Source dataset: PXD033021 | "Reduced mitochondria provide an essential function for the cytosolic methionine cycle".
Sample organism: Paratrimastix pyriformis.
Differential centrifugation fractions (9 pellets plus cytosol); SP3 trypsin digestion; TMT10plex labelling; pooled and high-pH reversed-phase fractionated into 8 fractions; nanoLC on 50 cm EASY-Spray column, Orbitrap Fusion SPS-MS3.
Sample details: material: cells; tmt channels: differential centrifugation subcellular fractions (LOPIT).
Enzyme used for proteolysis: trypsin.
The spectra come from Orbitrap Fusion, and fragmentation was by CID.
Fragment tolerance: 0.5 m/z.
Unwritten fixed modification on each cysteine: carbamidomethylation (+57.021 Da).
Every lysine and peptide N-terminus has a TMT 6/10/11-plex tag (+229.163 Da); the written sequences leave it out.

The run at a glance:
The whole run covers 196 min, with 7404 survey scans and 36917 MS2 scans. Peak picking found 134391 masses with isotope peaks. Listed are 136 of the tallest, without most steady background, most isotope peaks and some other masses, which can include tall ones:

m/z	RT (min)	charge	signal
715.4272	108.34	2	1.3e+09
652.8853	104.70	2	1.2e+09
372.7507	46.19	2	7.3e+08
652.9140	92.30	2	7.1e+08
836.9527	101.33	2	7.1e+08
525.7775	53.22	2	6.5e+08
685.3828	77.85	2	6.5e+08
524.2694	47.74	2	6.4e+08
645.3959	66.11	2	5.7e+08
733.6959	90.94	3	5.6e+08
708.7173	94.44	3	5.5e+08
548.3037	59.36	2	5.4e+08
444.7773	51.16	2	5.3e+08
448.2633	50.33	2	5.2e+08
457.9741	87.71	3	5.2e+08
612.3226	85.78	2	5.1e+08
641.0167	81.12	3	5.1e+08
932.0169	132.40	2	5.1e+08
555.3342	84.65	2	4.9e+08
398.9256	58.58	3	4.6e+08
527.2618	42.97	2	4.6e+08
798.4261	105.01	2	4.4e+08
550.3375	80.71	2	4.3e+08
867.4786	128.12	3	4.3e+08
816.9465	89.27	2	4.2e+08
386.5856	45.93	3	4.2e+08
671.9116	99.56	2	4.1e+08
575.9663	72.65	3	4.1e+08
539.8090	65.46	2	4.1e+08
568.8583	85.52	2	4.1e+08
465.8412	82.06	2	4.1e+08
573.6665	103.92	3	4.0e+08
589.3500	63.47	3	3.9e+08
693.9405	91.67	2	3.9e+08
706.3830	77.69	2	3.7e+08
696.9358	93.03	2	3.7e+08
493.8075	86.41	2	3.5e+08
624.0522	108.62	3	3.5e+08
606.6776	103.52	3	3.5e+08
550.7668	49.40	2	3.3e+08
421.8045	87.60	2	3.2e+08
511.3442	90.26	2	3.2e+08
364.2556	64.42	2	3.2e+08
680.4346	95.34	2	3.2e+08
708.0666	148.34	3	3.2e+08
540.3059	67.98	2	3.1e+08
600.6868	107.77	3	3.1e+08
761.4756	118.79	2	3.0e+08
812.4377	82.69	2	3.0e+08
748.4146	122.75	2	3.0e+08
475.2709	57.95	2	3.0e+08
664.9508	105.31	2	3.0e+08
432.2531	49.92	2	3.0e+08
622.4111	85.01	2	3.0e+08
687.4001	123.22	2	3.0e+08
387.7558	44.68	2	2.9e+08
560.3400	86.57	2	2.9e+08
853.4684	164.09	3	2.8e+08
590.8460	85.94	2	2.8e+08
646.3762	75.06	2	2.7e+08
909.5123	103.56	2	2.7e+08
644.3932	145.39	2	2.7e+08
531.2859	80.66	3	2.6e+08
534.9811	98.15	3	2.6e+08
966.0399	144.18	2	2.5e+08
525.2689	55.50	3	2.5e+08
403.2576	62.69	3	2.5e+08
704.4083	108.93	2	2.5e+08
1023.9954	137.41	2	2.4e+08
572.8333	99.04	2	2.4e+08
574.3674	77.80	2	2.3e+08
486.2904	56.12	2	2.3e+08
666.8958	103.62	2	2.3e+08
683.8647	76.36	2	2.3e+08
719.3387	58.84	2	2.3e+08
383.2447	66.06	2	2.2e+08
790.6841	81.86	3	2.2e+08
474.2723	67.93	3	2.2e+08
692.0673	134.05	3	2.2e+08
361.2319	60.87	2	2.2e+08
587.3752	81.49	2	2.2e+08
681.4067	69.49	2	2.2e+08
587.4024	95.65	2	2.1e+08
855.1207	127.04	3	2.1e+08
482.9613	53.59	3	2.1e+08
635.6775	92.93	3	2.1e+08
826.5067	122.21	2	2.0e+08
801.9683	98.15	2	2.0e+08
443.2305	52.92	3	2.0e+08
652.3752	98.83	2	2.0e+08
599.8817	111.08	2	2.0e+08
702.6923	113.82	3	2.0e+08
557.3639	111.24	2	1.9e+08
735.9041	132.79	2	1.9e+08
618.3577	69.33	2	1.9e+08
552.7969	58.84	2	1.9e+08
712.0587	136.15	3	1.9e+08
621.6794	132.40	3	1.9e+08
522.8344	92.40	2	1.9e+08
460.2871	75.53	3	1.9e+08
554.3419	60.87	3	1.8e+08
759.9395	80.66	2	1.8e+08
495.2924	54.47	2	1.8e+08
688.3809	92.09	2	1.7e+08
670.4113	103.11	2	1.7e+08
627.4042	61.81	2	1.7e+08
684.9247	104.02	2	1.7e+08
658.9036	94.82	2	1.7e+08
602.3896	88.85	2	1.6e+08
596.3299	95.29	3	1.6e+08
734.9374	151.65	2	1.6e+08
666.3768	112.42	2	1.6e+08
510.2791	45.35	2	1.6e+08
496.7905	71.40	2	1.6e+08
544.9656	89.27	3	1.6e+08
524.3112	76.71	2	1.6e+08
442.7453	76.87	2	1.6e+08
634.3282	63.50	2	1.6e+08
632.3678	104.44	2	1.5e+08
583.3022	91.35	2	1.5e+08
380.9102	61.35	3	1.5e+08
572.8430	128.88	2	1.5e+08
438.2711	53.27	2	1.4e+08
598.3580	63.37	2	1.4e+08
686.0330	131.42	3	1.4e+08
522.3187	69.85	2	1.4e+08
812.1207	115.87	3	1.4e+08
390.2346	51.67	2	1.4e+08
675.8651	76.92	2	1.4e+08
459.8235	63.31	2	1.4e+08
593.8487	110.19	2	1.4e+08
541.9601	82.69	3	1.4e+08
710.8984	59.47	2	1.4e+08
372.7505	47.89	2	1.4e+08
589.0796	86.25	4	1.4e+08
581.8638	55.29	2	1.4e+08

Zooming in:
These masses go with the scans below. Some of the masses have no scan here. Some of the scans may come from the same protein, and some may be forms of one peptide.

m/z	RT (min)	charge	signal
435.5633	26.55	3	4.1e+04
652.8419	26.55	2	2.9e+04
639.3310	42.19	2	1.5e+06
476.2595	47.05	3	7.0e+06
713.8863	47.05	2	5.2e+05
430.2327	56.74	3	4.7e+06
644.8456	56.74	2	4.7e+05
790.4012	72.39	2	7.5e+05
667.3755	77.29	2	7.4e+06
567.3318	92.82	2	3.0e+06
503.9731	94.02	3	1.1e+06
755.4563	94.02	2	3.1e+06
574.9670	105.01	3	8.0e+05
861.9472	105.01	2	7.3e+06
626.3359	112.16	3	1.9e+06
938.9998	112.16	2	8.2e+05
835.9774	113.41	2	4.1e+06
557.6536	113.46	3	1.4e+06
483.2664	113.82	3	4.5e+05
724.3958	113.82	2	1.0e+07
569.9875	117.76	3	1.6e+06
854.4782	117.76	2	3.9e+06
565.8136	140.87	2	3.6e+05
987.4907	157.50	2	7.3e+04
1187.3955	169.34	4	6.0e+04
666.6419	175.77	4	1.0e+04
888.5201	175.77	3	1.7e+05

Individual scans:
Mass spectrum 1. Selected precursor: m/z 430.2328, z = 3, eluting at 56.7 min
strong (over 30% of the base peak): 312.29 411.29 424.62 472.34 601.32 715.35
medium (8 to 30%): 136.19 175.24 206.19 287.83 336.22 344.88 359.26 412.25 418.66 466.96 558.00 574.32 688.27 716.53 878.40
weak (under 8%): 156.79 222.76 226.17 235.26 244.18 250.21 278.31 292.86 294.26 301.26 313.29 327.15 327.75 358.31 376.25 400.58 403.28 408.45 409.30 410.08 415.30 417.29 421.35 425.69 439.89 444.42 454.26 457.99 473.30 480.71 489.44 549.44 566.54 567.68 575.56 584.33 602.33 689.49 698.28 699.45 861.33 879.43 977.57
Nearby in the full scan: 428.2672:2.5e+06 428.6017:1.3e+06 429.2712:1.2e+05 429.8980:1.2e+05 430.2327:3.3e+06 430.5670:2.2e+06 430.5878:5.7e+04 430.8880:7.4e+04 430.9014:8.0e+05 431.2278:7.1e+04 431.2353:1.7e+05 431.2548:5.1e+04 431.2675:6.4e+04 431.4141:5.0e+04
Peptide matches:
1. EIENYVHR (0.99)
Fragment annotation: 136.19 [Y immonium]; 175.24 [y(1)]; 206.19 [y(3)^2+]; 287.83 [y(4)^2+]; 294.26 [y(2)-H2O]; 312.29 [y(2)]; 344.88 [y(5)^2+]; 358.31 [b(4)^2+]; 359.26 [b(1)]; 409.30 [y(6)^2+]; 411.29 [y(3)]; 412.25 [y(3) M+1]; 424.62 [prec-H2O^3+]; 439.89 [b(5)^2+]; 444.42 [a(2)]; 472.34 [b(2)]; 473.30 [b(2) M+1]; 489.44 [b(6)^2+]; 558.00 [b(7)^2+]; 574.32 [y(4)]; 601.32 [b(3)]; 602.33 [b(3) M+1]; 688.27 [y(5)]; 715.35 [b(4)]; 716.53 [b(4) M+1]; 878.40 [b(5)]; 879.43 [b(5) M+1]; 977.57 [b(6)]

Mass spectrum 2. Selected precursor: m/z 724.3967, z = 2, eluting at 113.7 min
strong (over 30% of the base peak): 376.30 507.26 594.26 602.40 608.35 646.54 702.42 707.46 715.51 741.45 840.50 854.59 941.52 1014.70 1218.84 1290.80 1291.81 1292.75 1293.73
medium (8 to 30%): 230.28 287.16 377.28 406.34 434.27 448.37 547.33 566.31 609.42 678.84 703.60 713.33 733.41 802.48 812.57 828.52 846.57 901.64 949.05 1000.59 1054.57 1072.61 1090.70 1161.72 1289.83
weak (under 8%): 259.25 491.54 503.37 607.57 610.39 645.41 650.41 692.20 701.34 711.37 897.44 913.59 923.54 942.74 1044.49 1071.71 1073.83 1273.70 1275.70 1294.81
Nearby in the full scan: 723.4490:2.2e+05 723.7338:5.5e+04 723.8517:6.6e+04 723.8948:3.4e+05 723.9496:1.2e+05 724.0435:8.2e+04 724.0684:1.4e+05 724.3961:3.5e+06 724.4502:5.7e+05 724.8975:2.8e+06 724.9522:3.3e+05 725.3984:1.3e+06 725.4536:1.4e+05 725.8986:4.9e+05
Peptide matches:
1. GFCFVTMK (0.99)
Fragment annotation: 259.25 [a(1)]; 287.16 [b(1)]; 376.30 [y(1)]; 377.28 [y(1) M+1]; 406.34 [a(2)]; 434.27 [b(2)]; 507.26 [y(2)]; 566.31 [a(3)]; 594.26 [b(3)]; 608.35 [y(3)]; 609.42 [y(3) M+1]; 707.46 [y(4)]; 715.51 [prec-H2O^2+]; 741.45 [b(4)]; 840.50 [b(5)]; 854.59 [y(5)]; 913.59 [a(6)]; 923.54 [b(6)-H2O]; 941.52 [b(6)]; 1014.70 [y(6)]; 1044.49 [a(7)]; 1054.57 [b(7)-H2O]; 1072.61 [b(7)]; 1161.72 [y(7)]

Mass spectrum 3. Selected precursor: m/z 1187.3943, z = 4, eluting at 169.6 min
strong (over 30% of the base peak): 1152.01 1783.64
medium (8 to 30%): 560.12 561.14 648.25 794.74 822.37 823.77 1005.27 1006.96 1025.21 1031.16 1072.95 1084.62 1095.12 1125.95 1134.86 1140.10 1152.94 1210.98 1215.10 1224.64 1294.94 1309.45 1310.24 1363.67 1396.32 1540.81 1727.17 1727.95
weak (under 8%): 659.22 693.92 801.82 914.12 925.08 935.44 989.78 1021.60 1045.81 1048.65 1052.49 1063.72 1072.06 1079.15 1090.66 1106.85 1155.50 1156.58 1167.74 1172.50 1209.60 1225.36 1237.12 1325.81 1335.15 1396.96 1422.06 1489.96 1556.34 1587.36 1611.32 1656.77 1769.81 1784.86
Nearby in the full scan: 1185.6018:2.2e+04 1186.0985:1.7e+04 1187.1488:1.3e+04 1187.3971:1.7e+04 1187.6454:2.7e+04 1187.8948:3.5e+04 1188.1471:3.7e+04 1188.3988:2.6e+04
Peptide matches:
1. KGLCIIAGDISPIDVVSHIPVFCEENEIPYVYVPSK selected as M+1 (0.20)
2. KGLCIIAGDISPIDVVSHIPVFCEEN[+0.9840]EIPYVYVPSK (0.10)
3. something else (0.70)
The 1 Da shift has two readings: isotope or deamidation.
Fragment annotation under the best match: 648.25 [y(9)^2+]; 693.92 [b(9)^2+]; 822.37 [y(5)]; 1084.62 [y(7)]; 1167.74 [b(18)^2+]; 1224.64 [b(19)^2+]; 1294.94 [y(9)]; 1540.81 [b(24)^2+]

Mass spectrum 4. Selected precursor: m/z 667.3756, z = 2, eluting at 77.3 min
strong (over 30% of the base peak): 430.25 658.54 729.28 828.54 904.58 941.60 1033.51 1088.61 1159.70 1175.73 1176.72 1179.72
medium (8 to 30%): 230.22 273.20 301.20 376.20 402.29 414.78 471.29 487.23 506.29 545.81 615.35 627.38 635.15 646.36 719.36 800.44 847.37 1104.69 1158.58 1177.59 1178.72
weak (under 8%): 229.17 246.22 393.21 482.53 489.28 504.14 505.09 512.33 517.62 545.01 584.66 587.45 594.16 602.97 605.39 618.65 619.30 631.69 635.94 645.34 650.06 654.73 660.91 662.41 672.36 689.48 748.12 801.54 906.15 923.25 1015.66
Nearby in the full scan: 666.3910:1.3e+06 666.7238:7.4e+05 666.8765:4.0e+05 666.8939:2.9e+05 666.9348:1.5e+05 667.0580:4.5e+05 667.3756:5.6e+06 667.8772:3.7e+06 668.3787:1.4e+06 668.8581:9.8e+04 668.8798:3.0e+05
Peptide matches:
1. AEGQGGVLFAR (0.99)
Fragment annotation: 229.17 [y(2)-NH3]; 246.22 [y(2)]; 273.20 [a(1)]; 301.20 [b(1)]; 376.20 [y(3)-NH3]; 393.21 [y(3)]; 402.29 [a(2)]; 430.25 [b(2)]; 487.23 [b(3)]; 489.28 [y(4)-NH3]; 506.29 [y(4)]; 605.39 [y(5)]; 615.35 [b(4)]; 645.34 [y(6)-NH3]; 658.54 [prec-H2O^2+]; 662.41 [y(6)]; 672.36 [b(5)]; 719.36 [y(7)]; 729.28 [b(6)]; 800.44 [a(7)]; 828.54 [b(7)]; 847.37 [y(8)]; 904.58 [y(9)]; 941.60 [b(8)]; 1015.66 [y(10)-H2O]; 1033.51 [y(10)]; 1088.61 [b(9)]; 1159.70 [b(10)]

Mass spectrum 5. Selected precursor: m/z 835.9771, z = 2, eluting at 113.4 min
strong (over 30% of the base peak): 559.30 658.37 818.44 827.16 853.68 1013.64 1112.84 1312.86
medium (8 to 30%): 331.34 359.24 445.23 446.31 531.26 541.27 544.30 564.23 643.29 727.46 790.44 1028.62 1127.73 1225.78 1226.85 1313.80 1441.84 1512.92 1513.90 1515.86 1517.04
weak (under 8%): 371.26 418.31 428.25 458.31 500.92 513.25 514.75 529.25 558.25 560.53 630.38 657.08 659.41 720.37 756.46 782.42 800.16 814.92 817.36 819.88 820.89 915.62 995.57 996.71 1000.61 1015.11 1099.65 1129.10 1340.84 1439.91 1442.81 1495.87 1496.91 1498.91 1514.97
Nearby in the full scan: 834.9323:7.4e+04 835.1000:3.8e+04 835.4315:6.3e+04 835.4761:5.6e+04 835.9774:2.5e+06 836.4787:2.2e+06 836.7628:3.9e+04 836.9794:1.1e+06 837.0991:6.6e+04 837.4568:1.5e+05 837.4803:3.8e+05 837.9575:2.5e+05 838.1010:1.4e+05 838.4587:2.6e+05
Peptide matches:
1. ESLVCPIVVNVGR (0.99)
Fragment annotation: 331.34 [y(3) or a(1)]; 359.24 [b(1)]; 418.31 [a(2)]; 445.23 [y(4)]; 446.31 [b(2)]; 531.26 [a(3)]; 541.27 [b(3)-H2O]; 544.30 [y(5)]; 559.30 [b(3)]; 630.38 [a(4)]; 643.29 [y(6)]; 657.08 [y(12)^2+]; 658.37 [b(4)]; 659.41 [b(4) M+1]; 756.46 [y(7)]; 790.44 [a(5)]; 818.44 [b(5)]; 827.16 [prec-H2O^2+]; 853.68 [y(8)]; 915.62 [b(6)]; 995.57 [y(9)-H2O]; 996.71 [y(9)-NH3]; 1000.61 [a(7)]; 1013.64 [y(9)]; 1028.62 [b(7)]; 1099.65 [a(8)]; 1112.84 [y(10)]; 1127.73 [b(8)]; 1225.78 [y(11)]; 1312.86 [y(12)]; 1313.80 [y(12) M+1]; 1340.84 [b(10)]; 1439.91 [b(11)]; 1496.91 [b(12)]

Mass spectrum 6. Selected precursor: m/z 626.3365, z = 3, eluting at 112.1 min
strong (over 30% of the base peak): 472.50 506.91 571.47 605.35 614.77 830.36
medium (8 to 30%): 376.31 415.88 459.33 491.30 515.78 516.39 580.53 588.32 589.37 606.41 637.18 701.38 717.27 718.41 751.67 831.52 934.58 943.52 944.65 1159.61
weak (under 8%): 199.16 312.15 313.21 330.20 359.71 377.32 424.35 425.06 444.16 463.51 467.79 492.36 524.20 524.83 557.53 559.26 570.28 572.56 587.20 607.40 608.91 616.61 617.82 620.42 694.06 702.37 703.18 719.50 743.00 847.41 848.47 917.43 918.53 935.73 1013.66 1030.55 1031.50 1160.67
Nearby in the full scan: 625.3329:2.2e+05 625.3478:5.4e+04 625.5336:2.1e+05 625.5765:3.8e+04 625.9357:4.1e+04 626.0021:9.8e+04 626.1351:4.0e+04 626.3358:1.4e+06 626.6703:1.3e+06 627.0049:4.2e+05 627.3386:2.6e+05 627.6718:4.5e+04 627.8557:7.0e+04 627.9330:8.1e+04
Peptide matches:
1. EDDQILSELNDK (0.99)
Fragment annotation: 376.31 [y(1)]; 377.32 [y(1) M+1]; 415.88 [b(5)^2+]; 424.35 [y(5)^2+]; 467.79 [y(6)^2+]; 472.50 [b(6)^2+]; 491.30 [y(2)]; 492.36 [y(2) M+1]; 506.91 [b(7)-H2O^2+]; 571.47 [b(8)-H2O^2+]; 580.53 [b(8)^2+]; 588.32 [y(3)-NH3]; 589.37 [y(3)-NH3 M+1]; 605.35 [y(3)]; 606.41 [y(3) M+1]; 637.18 [b(9)^2+]; 701.38 [y(4)-NH3]; 717.27 [b(4)]; 718.41 [y(4)]; 719.50 [y(4) M+1]; 751.67 [b(11)^2+]; 830.36 [b(5)]; 831.52 [b(5) M+1]; 847.41 [y(5)]; 934.58 [y(6)]; 935.73 [y(6) M+1]; 943.52 [b(6)]; 1030.55 [b(7)]; 1159.61 [b(8)]

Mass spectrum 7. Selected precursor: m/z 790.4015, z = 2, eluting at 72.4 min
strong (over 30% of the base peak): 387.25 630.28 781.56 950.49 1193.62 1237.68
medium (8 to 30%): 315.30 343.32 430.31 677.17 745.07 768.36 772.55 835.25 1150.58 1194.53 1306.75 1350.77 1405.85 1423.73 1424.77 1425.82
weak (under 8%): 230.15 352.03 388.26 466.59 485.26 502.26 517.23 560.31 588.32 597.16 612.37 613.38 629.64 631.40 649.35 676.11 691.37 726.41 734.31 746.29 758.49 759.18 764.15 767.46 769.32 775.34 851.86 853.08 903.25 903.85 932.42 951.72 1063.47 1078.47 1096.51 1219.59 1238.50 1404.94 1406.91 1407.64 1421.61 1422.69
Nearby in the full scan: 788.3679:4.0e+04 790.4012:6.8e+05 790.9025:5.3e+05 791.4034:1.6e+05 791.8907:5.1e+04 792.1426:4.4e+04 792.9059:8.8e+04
Peptide matches:
1. ISSCGTDQDLVR (0.99)
Fragment annotation: 315.30 [a(1)]; 343.32 [b(1)]; 387.25 [y(3)]; 388.26 [y(3) M+1]; 430.31 [b(2)]; 485.26 [y(4)-NH3]; 502.26 [y(4)]; 517.23 [b(3)]; 612.37 [y(5)-H2O]; 613.38 [y(5)-NH3]; 630.28 [y(5)]; 631.40 [y(5) M+1]; 649.35 [a(4)]; 677.17 [b(4)]; 734.31 [b(5)]; 781.56 [prec-H2O^2+]; 835.25 [b(6)]; 932.42 [b(7)-H2O]; 950.49 [b(7)]; 1063.47 [y(9)]; 1078.47 [b(8)]; 1150.58 [y(10)]; 1193.62 [b(9)]; 1194.53 [b(9) M+1]; 1219.59 [y(11)-H2O]; 1237.68 [y(11)]; 1238.50 [y(11) M+1]; 1306.75 [b(10)]; 1405.85 [b(11)]; 1406.91 [b(11) M+1]

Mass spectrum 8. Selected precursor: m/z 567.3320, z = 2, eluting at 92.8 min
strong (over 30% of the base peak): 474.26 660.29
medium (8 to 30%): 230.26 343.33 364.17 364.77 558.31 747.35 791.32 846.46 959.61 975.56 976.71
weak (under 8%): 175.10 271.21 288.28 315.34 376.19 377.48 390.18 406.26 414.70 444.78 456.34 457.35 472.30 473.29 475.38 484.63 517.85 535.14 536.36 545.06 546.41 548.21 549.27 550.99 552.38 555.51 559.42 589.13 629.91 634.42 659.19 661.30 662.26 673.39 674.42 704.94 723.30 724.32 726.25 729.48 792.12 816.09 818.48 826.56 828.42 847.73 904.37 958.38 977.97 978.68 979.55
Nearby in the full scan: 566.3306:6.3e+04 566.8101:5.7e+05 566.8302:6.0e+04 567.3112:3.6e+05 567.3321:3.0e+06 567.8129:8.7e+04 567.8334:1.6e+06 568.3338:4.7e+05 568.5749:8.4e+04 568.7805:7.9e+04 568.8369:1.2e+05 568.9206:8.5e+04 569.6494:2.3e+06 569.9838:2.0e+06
Peptide matches:
1. LMADSVLR (0.99)
Fragment annotation: 175.10 [y(1)]; 271.21 [y(2)-NH3]; 315.34 [a(1)]; 343.33 [b(1)]; 474.26 [y(4) or b(2)]; 558.31 [prec-H2O^2+]; 660.29 [y(6)]; 661.30 [y(6) M+1]; 729.48 [b(5)-H2O]; 747.35 [b(5)]; 791.32 [y(7)]; 828.42 [b(6)-H2O]; 846.46 [b(6)]; 959.61 [b(7)]

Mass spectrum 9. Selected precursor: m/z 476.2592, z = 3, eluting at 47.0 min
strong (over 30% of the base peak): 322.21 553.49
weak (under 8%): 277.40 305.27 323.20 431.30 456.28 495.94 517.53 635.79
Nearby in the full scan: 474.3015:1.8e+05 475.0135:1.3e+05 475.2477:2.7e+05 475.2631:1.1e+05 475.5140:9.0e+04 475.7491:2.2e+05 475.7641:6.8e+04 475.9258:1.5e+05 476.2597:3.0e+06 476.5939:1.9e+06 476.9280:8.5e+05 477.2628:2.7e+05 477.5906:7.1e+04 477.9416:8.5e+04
Peptide matches:
1. SRPPPPEDFR (0.90)
Fragment annotation: 322.21 [y(2)]; 553.49 [b(8)^2+]

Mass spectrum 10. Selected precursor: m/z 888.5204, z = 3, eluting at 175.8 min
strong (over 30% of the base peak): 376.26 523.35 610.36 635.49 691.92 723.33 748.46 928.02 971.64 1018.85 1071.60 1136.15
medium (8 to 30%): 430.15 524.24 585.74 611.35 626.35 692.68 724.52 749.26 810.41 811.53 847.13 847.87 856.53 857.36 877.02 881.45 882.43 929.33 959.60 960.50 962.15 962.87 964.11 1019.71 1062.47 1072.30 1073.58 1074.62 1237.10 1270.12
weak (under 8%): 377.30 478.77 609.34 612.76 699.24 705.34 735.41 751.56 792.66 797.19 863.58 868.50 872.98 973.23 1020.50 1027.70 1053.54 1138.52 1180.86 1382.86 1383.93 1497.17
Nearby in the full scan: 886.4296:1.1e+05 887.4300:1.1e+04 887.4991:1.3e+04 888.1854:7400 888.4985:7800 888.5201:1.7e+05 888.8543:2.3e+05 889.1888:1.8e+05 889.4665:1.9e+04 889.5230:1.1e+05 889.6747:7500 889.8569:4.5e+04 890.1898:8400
Peptide matches:
1. TVPVSFVNPVLLDTAASLSFK (0.99)
Fragment annotation: 376.26 [y(1)]; 377.30 [y(1) M+1]; 430.15 [b(2)]; 523.35 [y(2)]; 524.24 [y(2) M+1]; 609.34 [b(4)-NH3]; 610.36 [y(3)]; 611.35 [y(3) M+1]; 626.35 [b(4)]; 635.49 [b(10)^2+]; 691.92 [b(11)^2+]; 705.34 [y(4)-H2O]; 723.33 [y(4)]; 724.52 [y(4) M+1]; 748.46 [b(12)^2+]; 810.41 [y(5)]; 811.53 [y(5) M+1]; 856.53 [b(14)^2+]; 863.58 [y(6)-H2O]; 881.45 [y(6)]; 882.43 [y(6) M+1]; 928.02 [b(16)^2+]; 959.60 [b(7)]; 962.15 [b(17)-H2O^2+]; 1027.70 [b(18)^2+]; 1053.54 [y(8)]; 1071.60 [b(19)^2+]; 1073.58 [b(8)]; 1074.62 [b(8) M+1]; 1382.86 [b(11)]

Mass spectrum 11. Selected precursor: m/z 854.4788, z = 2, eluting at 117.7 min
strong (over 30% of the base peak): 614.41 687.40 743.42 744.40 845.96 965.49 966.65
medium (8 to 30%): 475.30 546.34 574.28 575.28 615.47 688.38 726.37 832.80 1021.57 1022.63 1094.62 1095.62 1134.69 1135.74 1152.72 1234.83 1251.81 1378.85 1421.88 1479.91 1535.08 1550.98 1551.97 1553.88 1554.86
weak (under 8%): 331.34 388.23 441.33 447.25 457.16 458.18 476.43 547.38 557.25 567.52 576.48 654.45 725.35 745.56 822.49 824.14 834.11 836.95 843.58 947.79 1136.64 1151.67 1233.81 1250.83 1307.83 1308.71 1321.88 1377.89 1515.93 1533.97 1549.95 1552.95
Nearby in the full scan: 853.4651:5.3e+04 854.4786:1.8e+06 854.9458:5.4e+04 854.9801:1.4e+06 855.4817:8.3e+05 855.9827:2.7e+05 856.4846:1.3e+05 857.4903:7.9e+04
Peptide matches:
1. TGSVIYDEGVGLLR (0.99)
Fragment annotation: 331.34 [b(1)]; 388.23 [b(2)]; 441.33 [y(4)-NH3]; 447.25 [a(3)]; 457.16 [b(3)-H2O]; 475.30 [b(3)]; 476.43 [b(3) M+1]; 546.34 [a(4)]; 574.28 [b(4)]; 575.28 [b(4) M+1]; 614.41 [y(6)]; 615.47 [y(6) M+1]; 687.40 [b(5)]; 725.35 [y(7)-H2O]; 726.37 [y(7)-NH3]; 743.42 [y(7)]; 822.49 [a(6)]; 845.96 [prec-H2O^2+]; 965.49 [b(7)]; 1021.57 [y(9)]; 1094.62 [b(8)]; 1134.69 [y(10)]; 1151.67 [b(9)]; 1233.81 [y(11)]; 1250.83 [b(10)]; 1307.83 [b(11)]; 1515.93 [b(13)-H2O]; 1533.97 [b(13)]

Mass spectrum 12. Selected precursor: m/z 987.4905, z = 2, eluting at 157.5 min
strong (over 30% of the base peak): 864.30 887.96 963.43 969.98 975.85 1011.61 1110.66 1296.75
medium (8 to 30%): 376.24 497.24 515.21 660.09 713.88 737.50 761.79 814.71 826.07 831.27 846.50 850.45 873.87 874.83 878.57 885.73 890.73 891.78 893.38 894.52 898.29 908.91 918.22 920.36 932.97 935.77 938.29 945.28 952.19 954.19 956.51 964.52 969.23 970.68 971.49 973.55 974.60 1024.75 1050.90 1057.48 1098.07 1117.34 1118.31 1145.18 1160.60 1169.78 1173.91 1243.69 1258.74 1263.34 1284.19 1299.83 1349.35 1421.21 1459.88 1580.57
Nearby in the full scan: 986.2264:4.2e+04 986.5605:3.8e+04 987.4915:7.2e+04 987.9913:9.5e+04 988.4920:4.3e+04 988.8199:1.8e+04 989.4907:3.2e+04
Peptide matches: no reliable match

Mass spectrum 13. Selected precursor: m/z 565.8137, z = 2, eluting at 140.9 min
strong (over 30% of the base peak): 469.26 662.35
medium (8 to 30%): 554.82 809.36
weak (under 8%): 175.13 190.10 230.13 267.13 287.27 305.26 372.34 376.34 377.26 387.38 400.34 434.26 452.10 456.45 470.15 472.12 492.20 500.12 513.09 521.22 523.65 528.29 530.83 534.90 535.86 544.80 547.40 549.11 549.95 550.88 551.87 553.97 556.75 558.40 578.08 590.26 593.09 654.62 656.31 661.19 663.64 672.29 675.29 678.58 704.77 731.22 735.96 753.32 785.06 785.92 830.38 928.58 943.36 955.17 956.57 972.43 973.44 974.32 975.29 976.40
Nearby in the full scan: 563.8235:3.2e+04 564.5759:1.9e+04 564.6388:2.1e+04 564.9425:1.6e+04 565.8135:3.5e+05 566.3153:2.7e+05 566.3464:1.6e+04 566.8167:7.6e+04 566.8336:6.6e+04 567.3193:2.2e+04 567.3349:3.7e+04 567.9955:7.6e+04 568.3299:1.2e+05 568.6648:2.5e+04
Peptide matches:
1. GIFDFFR (0.98)
Fragment annotation: 175.13 [y(1)]; 287.27 [b(1)]; 305.26 [y(2)-NH3]; 372.34 [a(2)]; 400.34 [b(2)]; 469.26 [y(3)]; 470.15 [y(3) M+1]; 547.40 [b(3)]; 662.35 [b(4)]; 731.22 [y(5)]; 809.36 [b(5)]; 928.58 [a(6)]; 956.57 [b(6)]

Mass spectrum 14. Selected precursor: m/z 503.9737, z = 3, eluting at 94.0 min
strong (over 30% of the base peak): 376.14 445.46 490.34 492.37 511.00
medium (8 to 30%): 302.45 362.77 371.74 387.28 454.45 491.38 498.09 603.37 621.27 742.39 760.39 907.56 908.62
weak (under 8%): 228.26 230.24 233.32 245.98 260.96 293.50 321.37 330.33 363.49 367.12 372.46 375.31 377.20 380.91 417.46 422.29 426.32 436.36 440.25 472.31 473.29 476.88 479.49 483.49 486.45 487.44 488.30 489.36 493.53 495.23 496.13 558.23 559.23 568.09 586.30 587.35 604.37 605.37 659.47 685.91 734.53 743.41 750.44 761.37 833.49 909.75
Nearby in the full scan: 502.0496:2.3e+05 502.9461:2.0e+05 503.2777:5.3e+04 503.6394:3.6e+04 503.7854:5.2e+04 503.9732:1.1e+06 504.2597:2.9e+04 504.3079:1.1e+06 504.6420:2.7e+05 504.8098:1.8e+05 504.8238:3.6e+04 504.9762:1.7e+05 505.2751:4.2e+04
Peptide matches:
1. TGVATTFINK (0.99)
Fragment annotation: 302.45 [y(3)^2+]; 371.74 [b(6)-H2O^2+]; 376.14 [y(1)]; 377.20 [y(1) M+1]; 380.91 [b(6)^2+]; 426.32 [y(5)^2+]; 445.46 [b(7)-H2O^2+]; 454.45 [b(7)^2+]; 473.29 [y(2)-NH3]; 476.88 [y(6)^2+]; 490.34 [y(2)]; 491.38 [y(2) M+1]; 498.09 [prec-H2O^3+]; 511.00 [b(8)^2+]; 603.37 [y(3)]; 604.37 [y(3) M+1]; 659.47 [b(5)]; 742.39 [b(6)-H2O]; 743.41 [b(6)-H2O M+1]; 750.44 [y(4)]; 760.39 [b(6)]; 761.37 [b(6) M+1]; 833.49 [y(5)-H2O]; 907.56 [b(7)]; 908.62 [b(7) M+1]

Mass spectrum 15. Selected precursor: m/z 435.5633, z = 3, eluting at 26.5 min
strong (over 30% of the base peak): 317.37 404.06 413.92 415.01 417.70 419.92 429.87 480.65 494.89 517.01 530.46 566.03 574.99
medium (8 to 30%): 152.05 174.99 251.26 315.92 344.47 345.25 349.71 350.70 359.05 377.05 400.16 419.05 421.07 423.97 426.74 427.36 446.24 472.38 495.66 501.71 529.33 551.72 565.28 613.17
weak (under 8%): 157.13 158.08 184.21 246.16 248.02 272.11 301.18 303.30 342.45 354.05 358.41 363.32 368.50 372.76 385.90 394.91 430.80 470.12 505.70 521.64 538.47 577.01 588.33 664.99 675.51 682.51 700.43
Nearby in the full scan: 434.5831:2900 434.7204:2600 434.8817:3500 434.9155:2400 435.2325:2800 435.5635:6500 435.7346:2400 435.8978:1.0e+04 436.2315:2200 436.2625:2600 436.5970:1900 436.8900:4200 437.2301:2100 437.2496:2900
Peptide matches:
1. DRESAAEAAR (0.99)
Fragment annotation: 158.08 [y(1)-NH3]; 174.99 [y(1)]; 246.16 [y(2)]; 251.26 [b(2)^2+]; 315.92 [b(3)^2+]; 317.37 [y(3) or a(1)]; 345.25 [b(1)]; 359.05 [b(4)^2+]; 429.87 [prec-H2O^3+]; 446.24 [y(4)]; 480.65 [y(9)^2+]; 494.89 [b(7)^2+]; 517.01 [y(5)]; 530.46 [b(8)^2+]; 566.03 [b(9)^2+]; 588.33 [y(6)]; 613.17 [b(3)-NH3]

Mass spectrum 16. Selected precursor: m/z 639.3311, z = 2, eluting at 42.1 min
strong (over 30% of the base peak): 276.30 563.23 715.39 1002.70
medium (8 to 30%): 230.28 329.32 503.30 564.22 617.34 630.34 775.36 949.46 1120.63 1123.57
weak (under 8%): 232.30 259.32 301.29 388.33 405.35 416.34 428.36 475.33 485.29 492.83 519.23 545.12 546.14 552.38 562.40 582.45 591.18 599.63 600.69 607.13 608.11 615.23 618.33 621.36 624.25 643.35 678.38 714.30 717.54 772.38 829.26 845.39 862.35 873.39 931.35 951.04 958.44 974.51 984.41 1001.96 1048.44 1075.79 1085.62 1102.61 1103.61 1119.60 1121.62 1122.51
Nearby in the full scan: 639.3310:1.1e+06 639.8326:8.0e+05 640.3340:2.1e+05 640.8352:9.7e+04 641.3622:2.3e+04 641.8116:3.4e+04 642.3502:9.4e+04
Peptide matches:
1. VSSPDGTETR (0.99)
Fragment annotation: 276.30 [y(2)]; 301.29 [a(1)]; 329.32 [b(1)]; 416.34 [b(2)]; 485.29 [b(3)-H2O]; 503.30 [b(3)]; 546.14 [y(5)-NH3]; 563.23 [y(5)]; 564.22 [y(5) M+1]; 630.34 [prec-H2O^2+]; 715.39 [b(5)]; 772.38 [b(6)]; 775.36 [y(7)]; 862.35 [y(8)]; 873.39 [b(7)]; 949.46 [y(9)]; 974.51 [a(8)]; 984.41 [b(8)-H2O]; 1002.70 [b(8)]; 1103.61 [b(9)]

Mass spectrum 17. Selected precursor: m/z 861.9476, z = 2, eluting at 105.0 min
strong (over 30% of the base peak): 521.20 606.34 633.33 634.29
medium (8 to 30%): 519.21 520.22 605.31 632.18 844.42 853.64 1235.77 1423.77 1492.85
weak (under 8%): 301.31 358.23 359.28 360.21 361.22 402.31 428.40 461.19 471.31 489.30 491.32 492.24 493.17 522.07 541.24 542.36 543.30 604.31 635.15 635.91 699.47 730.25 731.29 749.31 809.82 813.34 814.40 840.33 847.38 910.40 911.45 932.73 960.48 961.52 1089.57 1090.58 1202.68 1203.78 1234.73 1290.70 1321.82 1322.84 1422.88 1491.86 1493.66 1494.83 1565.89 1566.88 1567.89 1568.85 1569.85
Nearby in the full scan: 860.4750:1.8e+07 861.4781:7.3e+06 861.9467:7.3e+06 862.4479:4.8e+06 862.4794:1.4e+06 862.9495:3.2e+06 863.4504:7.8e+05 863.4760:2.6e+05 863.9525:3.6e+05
Peptide matches:
1. ATSPLNFELSSDGR (0.99)
Fragment annotation: 301.31 [b(1)]; 402.31 [b(2)]; 471.31 [b(3)-H2O]; 489.30 [b(3)]; 521.20 [y(5)]; 522.07 [y(5) M+1]; 634.29 [y(6)]; 635.15 [y(6) M+1]; 699.47 [b(5)]; 813.34 [b(6)]; 814.40 [b(6) M+1]; 910.40 [y(8)]; 960.48 [b(7)]; 1089.57 [b(8)]; 1202.68 [b(9)]; 1234.73 [y(11)]; 1491.86 [b(12)]

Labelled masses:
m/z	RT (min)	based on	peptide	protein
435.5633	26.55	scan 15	DRESAAEAAR	RRM domain-containing protein (A0ABQ8UEJ0)
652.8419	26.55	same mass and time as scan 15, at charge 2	DRESAAEAAR	RRM domain-containing protein (A0ABQ8UEJ0)
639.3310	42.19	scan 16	VSSPDGTETR	Right handed beta helix domain-containing protein (A0ABQ8UM34)
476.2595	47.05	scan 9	SRPPPPEDFR	RRM domain-containing protein (A0ABQ8UEJ0)
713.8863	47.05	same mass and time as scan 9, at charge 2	SRPPPPEDFR	RRM domain-containing protein (A0ABQ8UEJ0)
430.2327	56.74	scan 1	EIENYVHR	RNA helicase (A0ABQ8UW72)
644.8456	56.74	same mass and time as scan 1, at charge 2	EIENYVHR	RNA helicase (A0ABQ8UW72)
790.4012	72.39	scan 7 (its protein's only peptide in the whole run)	ISSCGTDQDLVR	Pre-mRNA-splicing factor ATP-dependent RNA helicase PRP16 (A0ABQ8USB2) (rests on one peptide)
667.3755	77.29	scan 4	AEGQGGVLFAR	Right handed beta helix domain-containing protein (A0ABQ8UM34)
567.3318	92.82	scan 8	LMADSVLR	Right handed beta helix domain-containing protein (A0ABQ8UM34)
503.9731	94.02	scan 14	TGVATTFINK	RNA helicase (A0ABQ8UW72)
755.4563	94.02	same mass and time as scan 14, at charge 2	TGVATTFINK	RNA helicase (A0ABQ8UW72)
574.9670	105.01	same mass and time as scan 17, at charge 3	ATSPLNFELSSDGR	Right handed beta helix domain-containing protein (A0ABQ8UM34)
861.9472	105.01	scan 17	ATSPLNFELSSDGR	Right handed beta helix domain-containing protein (A0ABQ8UM34)
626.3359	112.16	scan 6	EDDQILSELNDK	RNA helicase (A0ABQ8UW72)
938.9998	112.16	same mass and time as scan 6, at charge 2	EDDQILSELNDK	RNA helicase (A0ABQ8UW72)
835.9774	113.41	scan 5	ESLVCPIVVNVGR	RNA helicase (A0ABQ8UW72)
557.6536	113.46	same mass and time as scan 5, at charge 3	ESLVCPIVVNVGR	RNA helicase (A0ABQ8UW72)
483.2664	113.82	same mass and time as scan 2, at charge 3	GFCFVTMK	RRM domain-containing protein (A0ABQ8UEJ0)
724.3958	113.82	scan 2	GFCFVTMK	RRM domain-containing protein (A0ABQ8UEJ0)
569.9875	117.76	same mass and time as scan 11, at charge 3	TGSVIYDEGVGLLR	Right handed beta helix domain-containing protein (A0ABQ8UM34)
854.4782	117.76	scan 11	TGSVIYDEGVGLLR	Right handed beta helix domain-containing protein (A0ABQ8UM34)
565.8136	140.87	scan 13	GIFDFFR	RNA helicase (A0ABQ8UW72)
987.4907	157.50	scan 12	not assigned	-
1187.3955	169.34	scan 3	KGLCIIAGDISPIDVVSHIPVFCEENEIPYVYVPSK selected as M+1 (only a guess)	H/ACA ribonucleoprotein complex subunit 2 (A0ABQ8UZV7), if the peptide is right
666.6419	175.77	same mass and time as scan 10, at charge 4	TVPVSFVNPVLLDTAASLSFK	Right handed beta helix domain-containing protein (A0ABQ8UM34)
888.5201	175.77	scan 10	TVPVSFVNPVLLDTAASLSFK	Right handed beta helix domain-containing protein (A0ABQ8UM34)

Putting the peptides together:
- Scans 1, 5, 6, 13 and 14: 5 peptides of RNA helicase (PAPYR_702, A0ABQ8UW72). These scans cover residues 102-113, 363-369, 391-403, 515-522 and 532-541 of its 614 residues.
- Scans 2, 9 and 15: 3 peptides of RRM domain-containing protein (PAPYR_6800, A0ABQ8UEJ0). These scans cover residues 478-495 and 534-543 of its 1067 residues.
- Scans 4, 8, 10, 11, 16 and 17: 6 peptides of Right handed beta helix domain-containing protein (PAPYR_5098, A0ABQ8UM34). These scans cover residues 352-359, 684-694, 715-728 and 918-962 of its 1047 residues.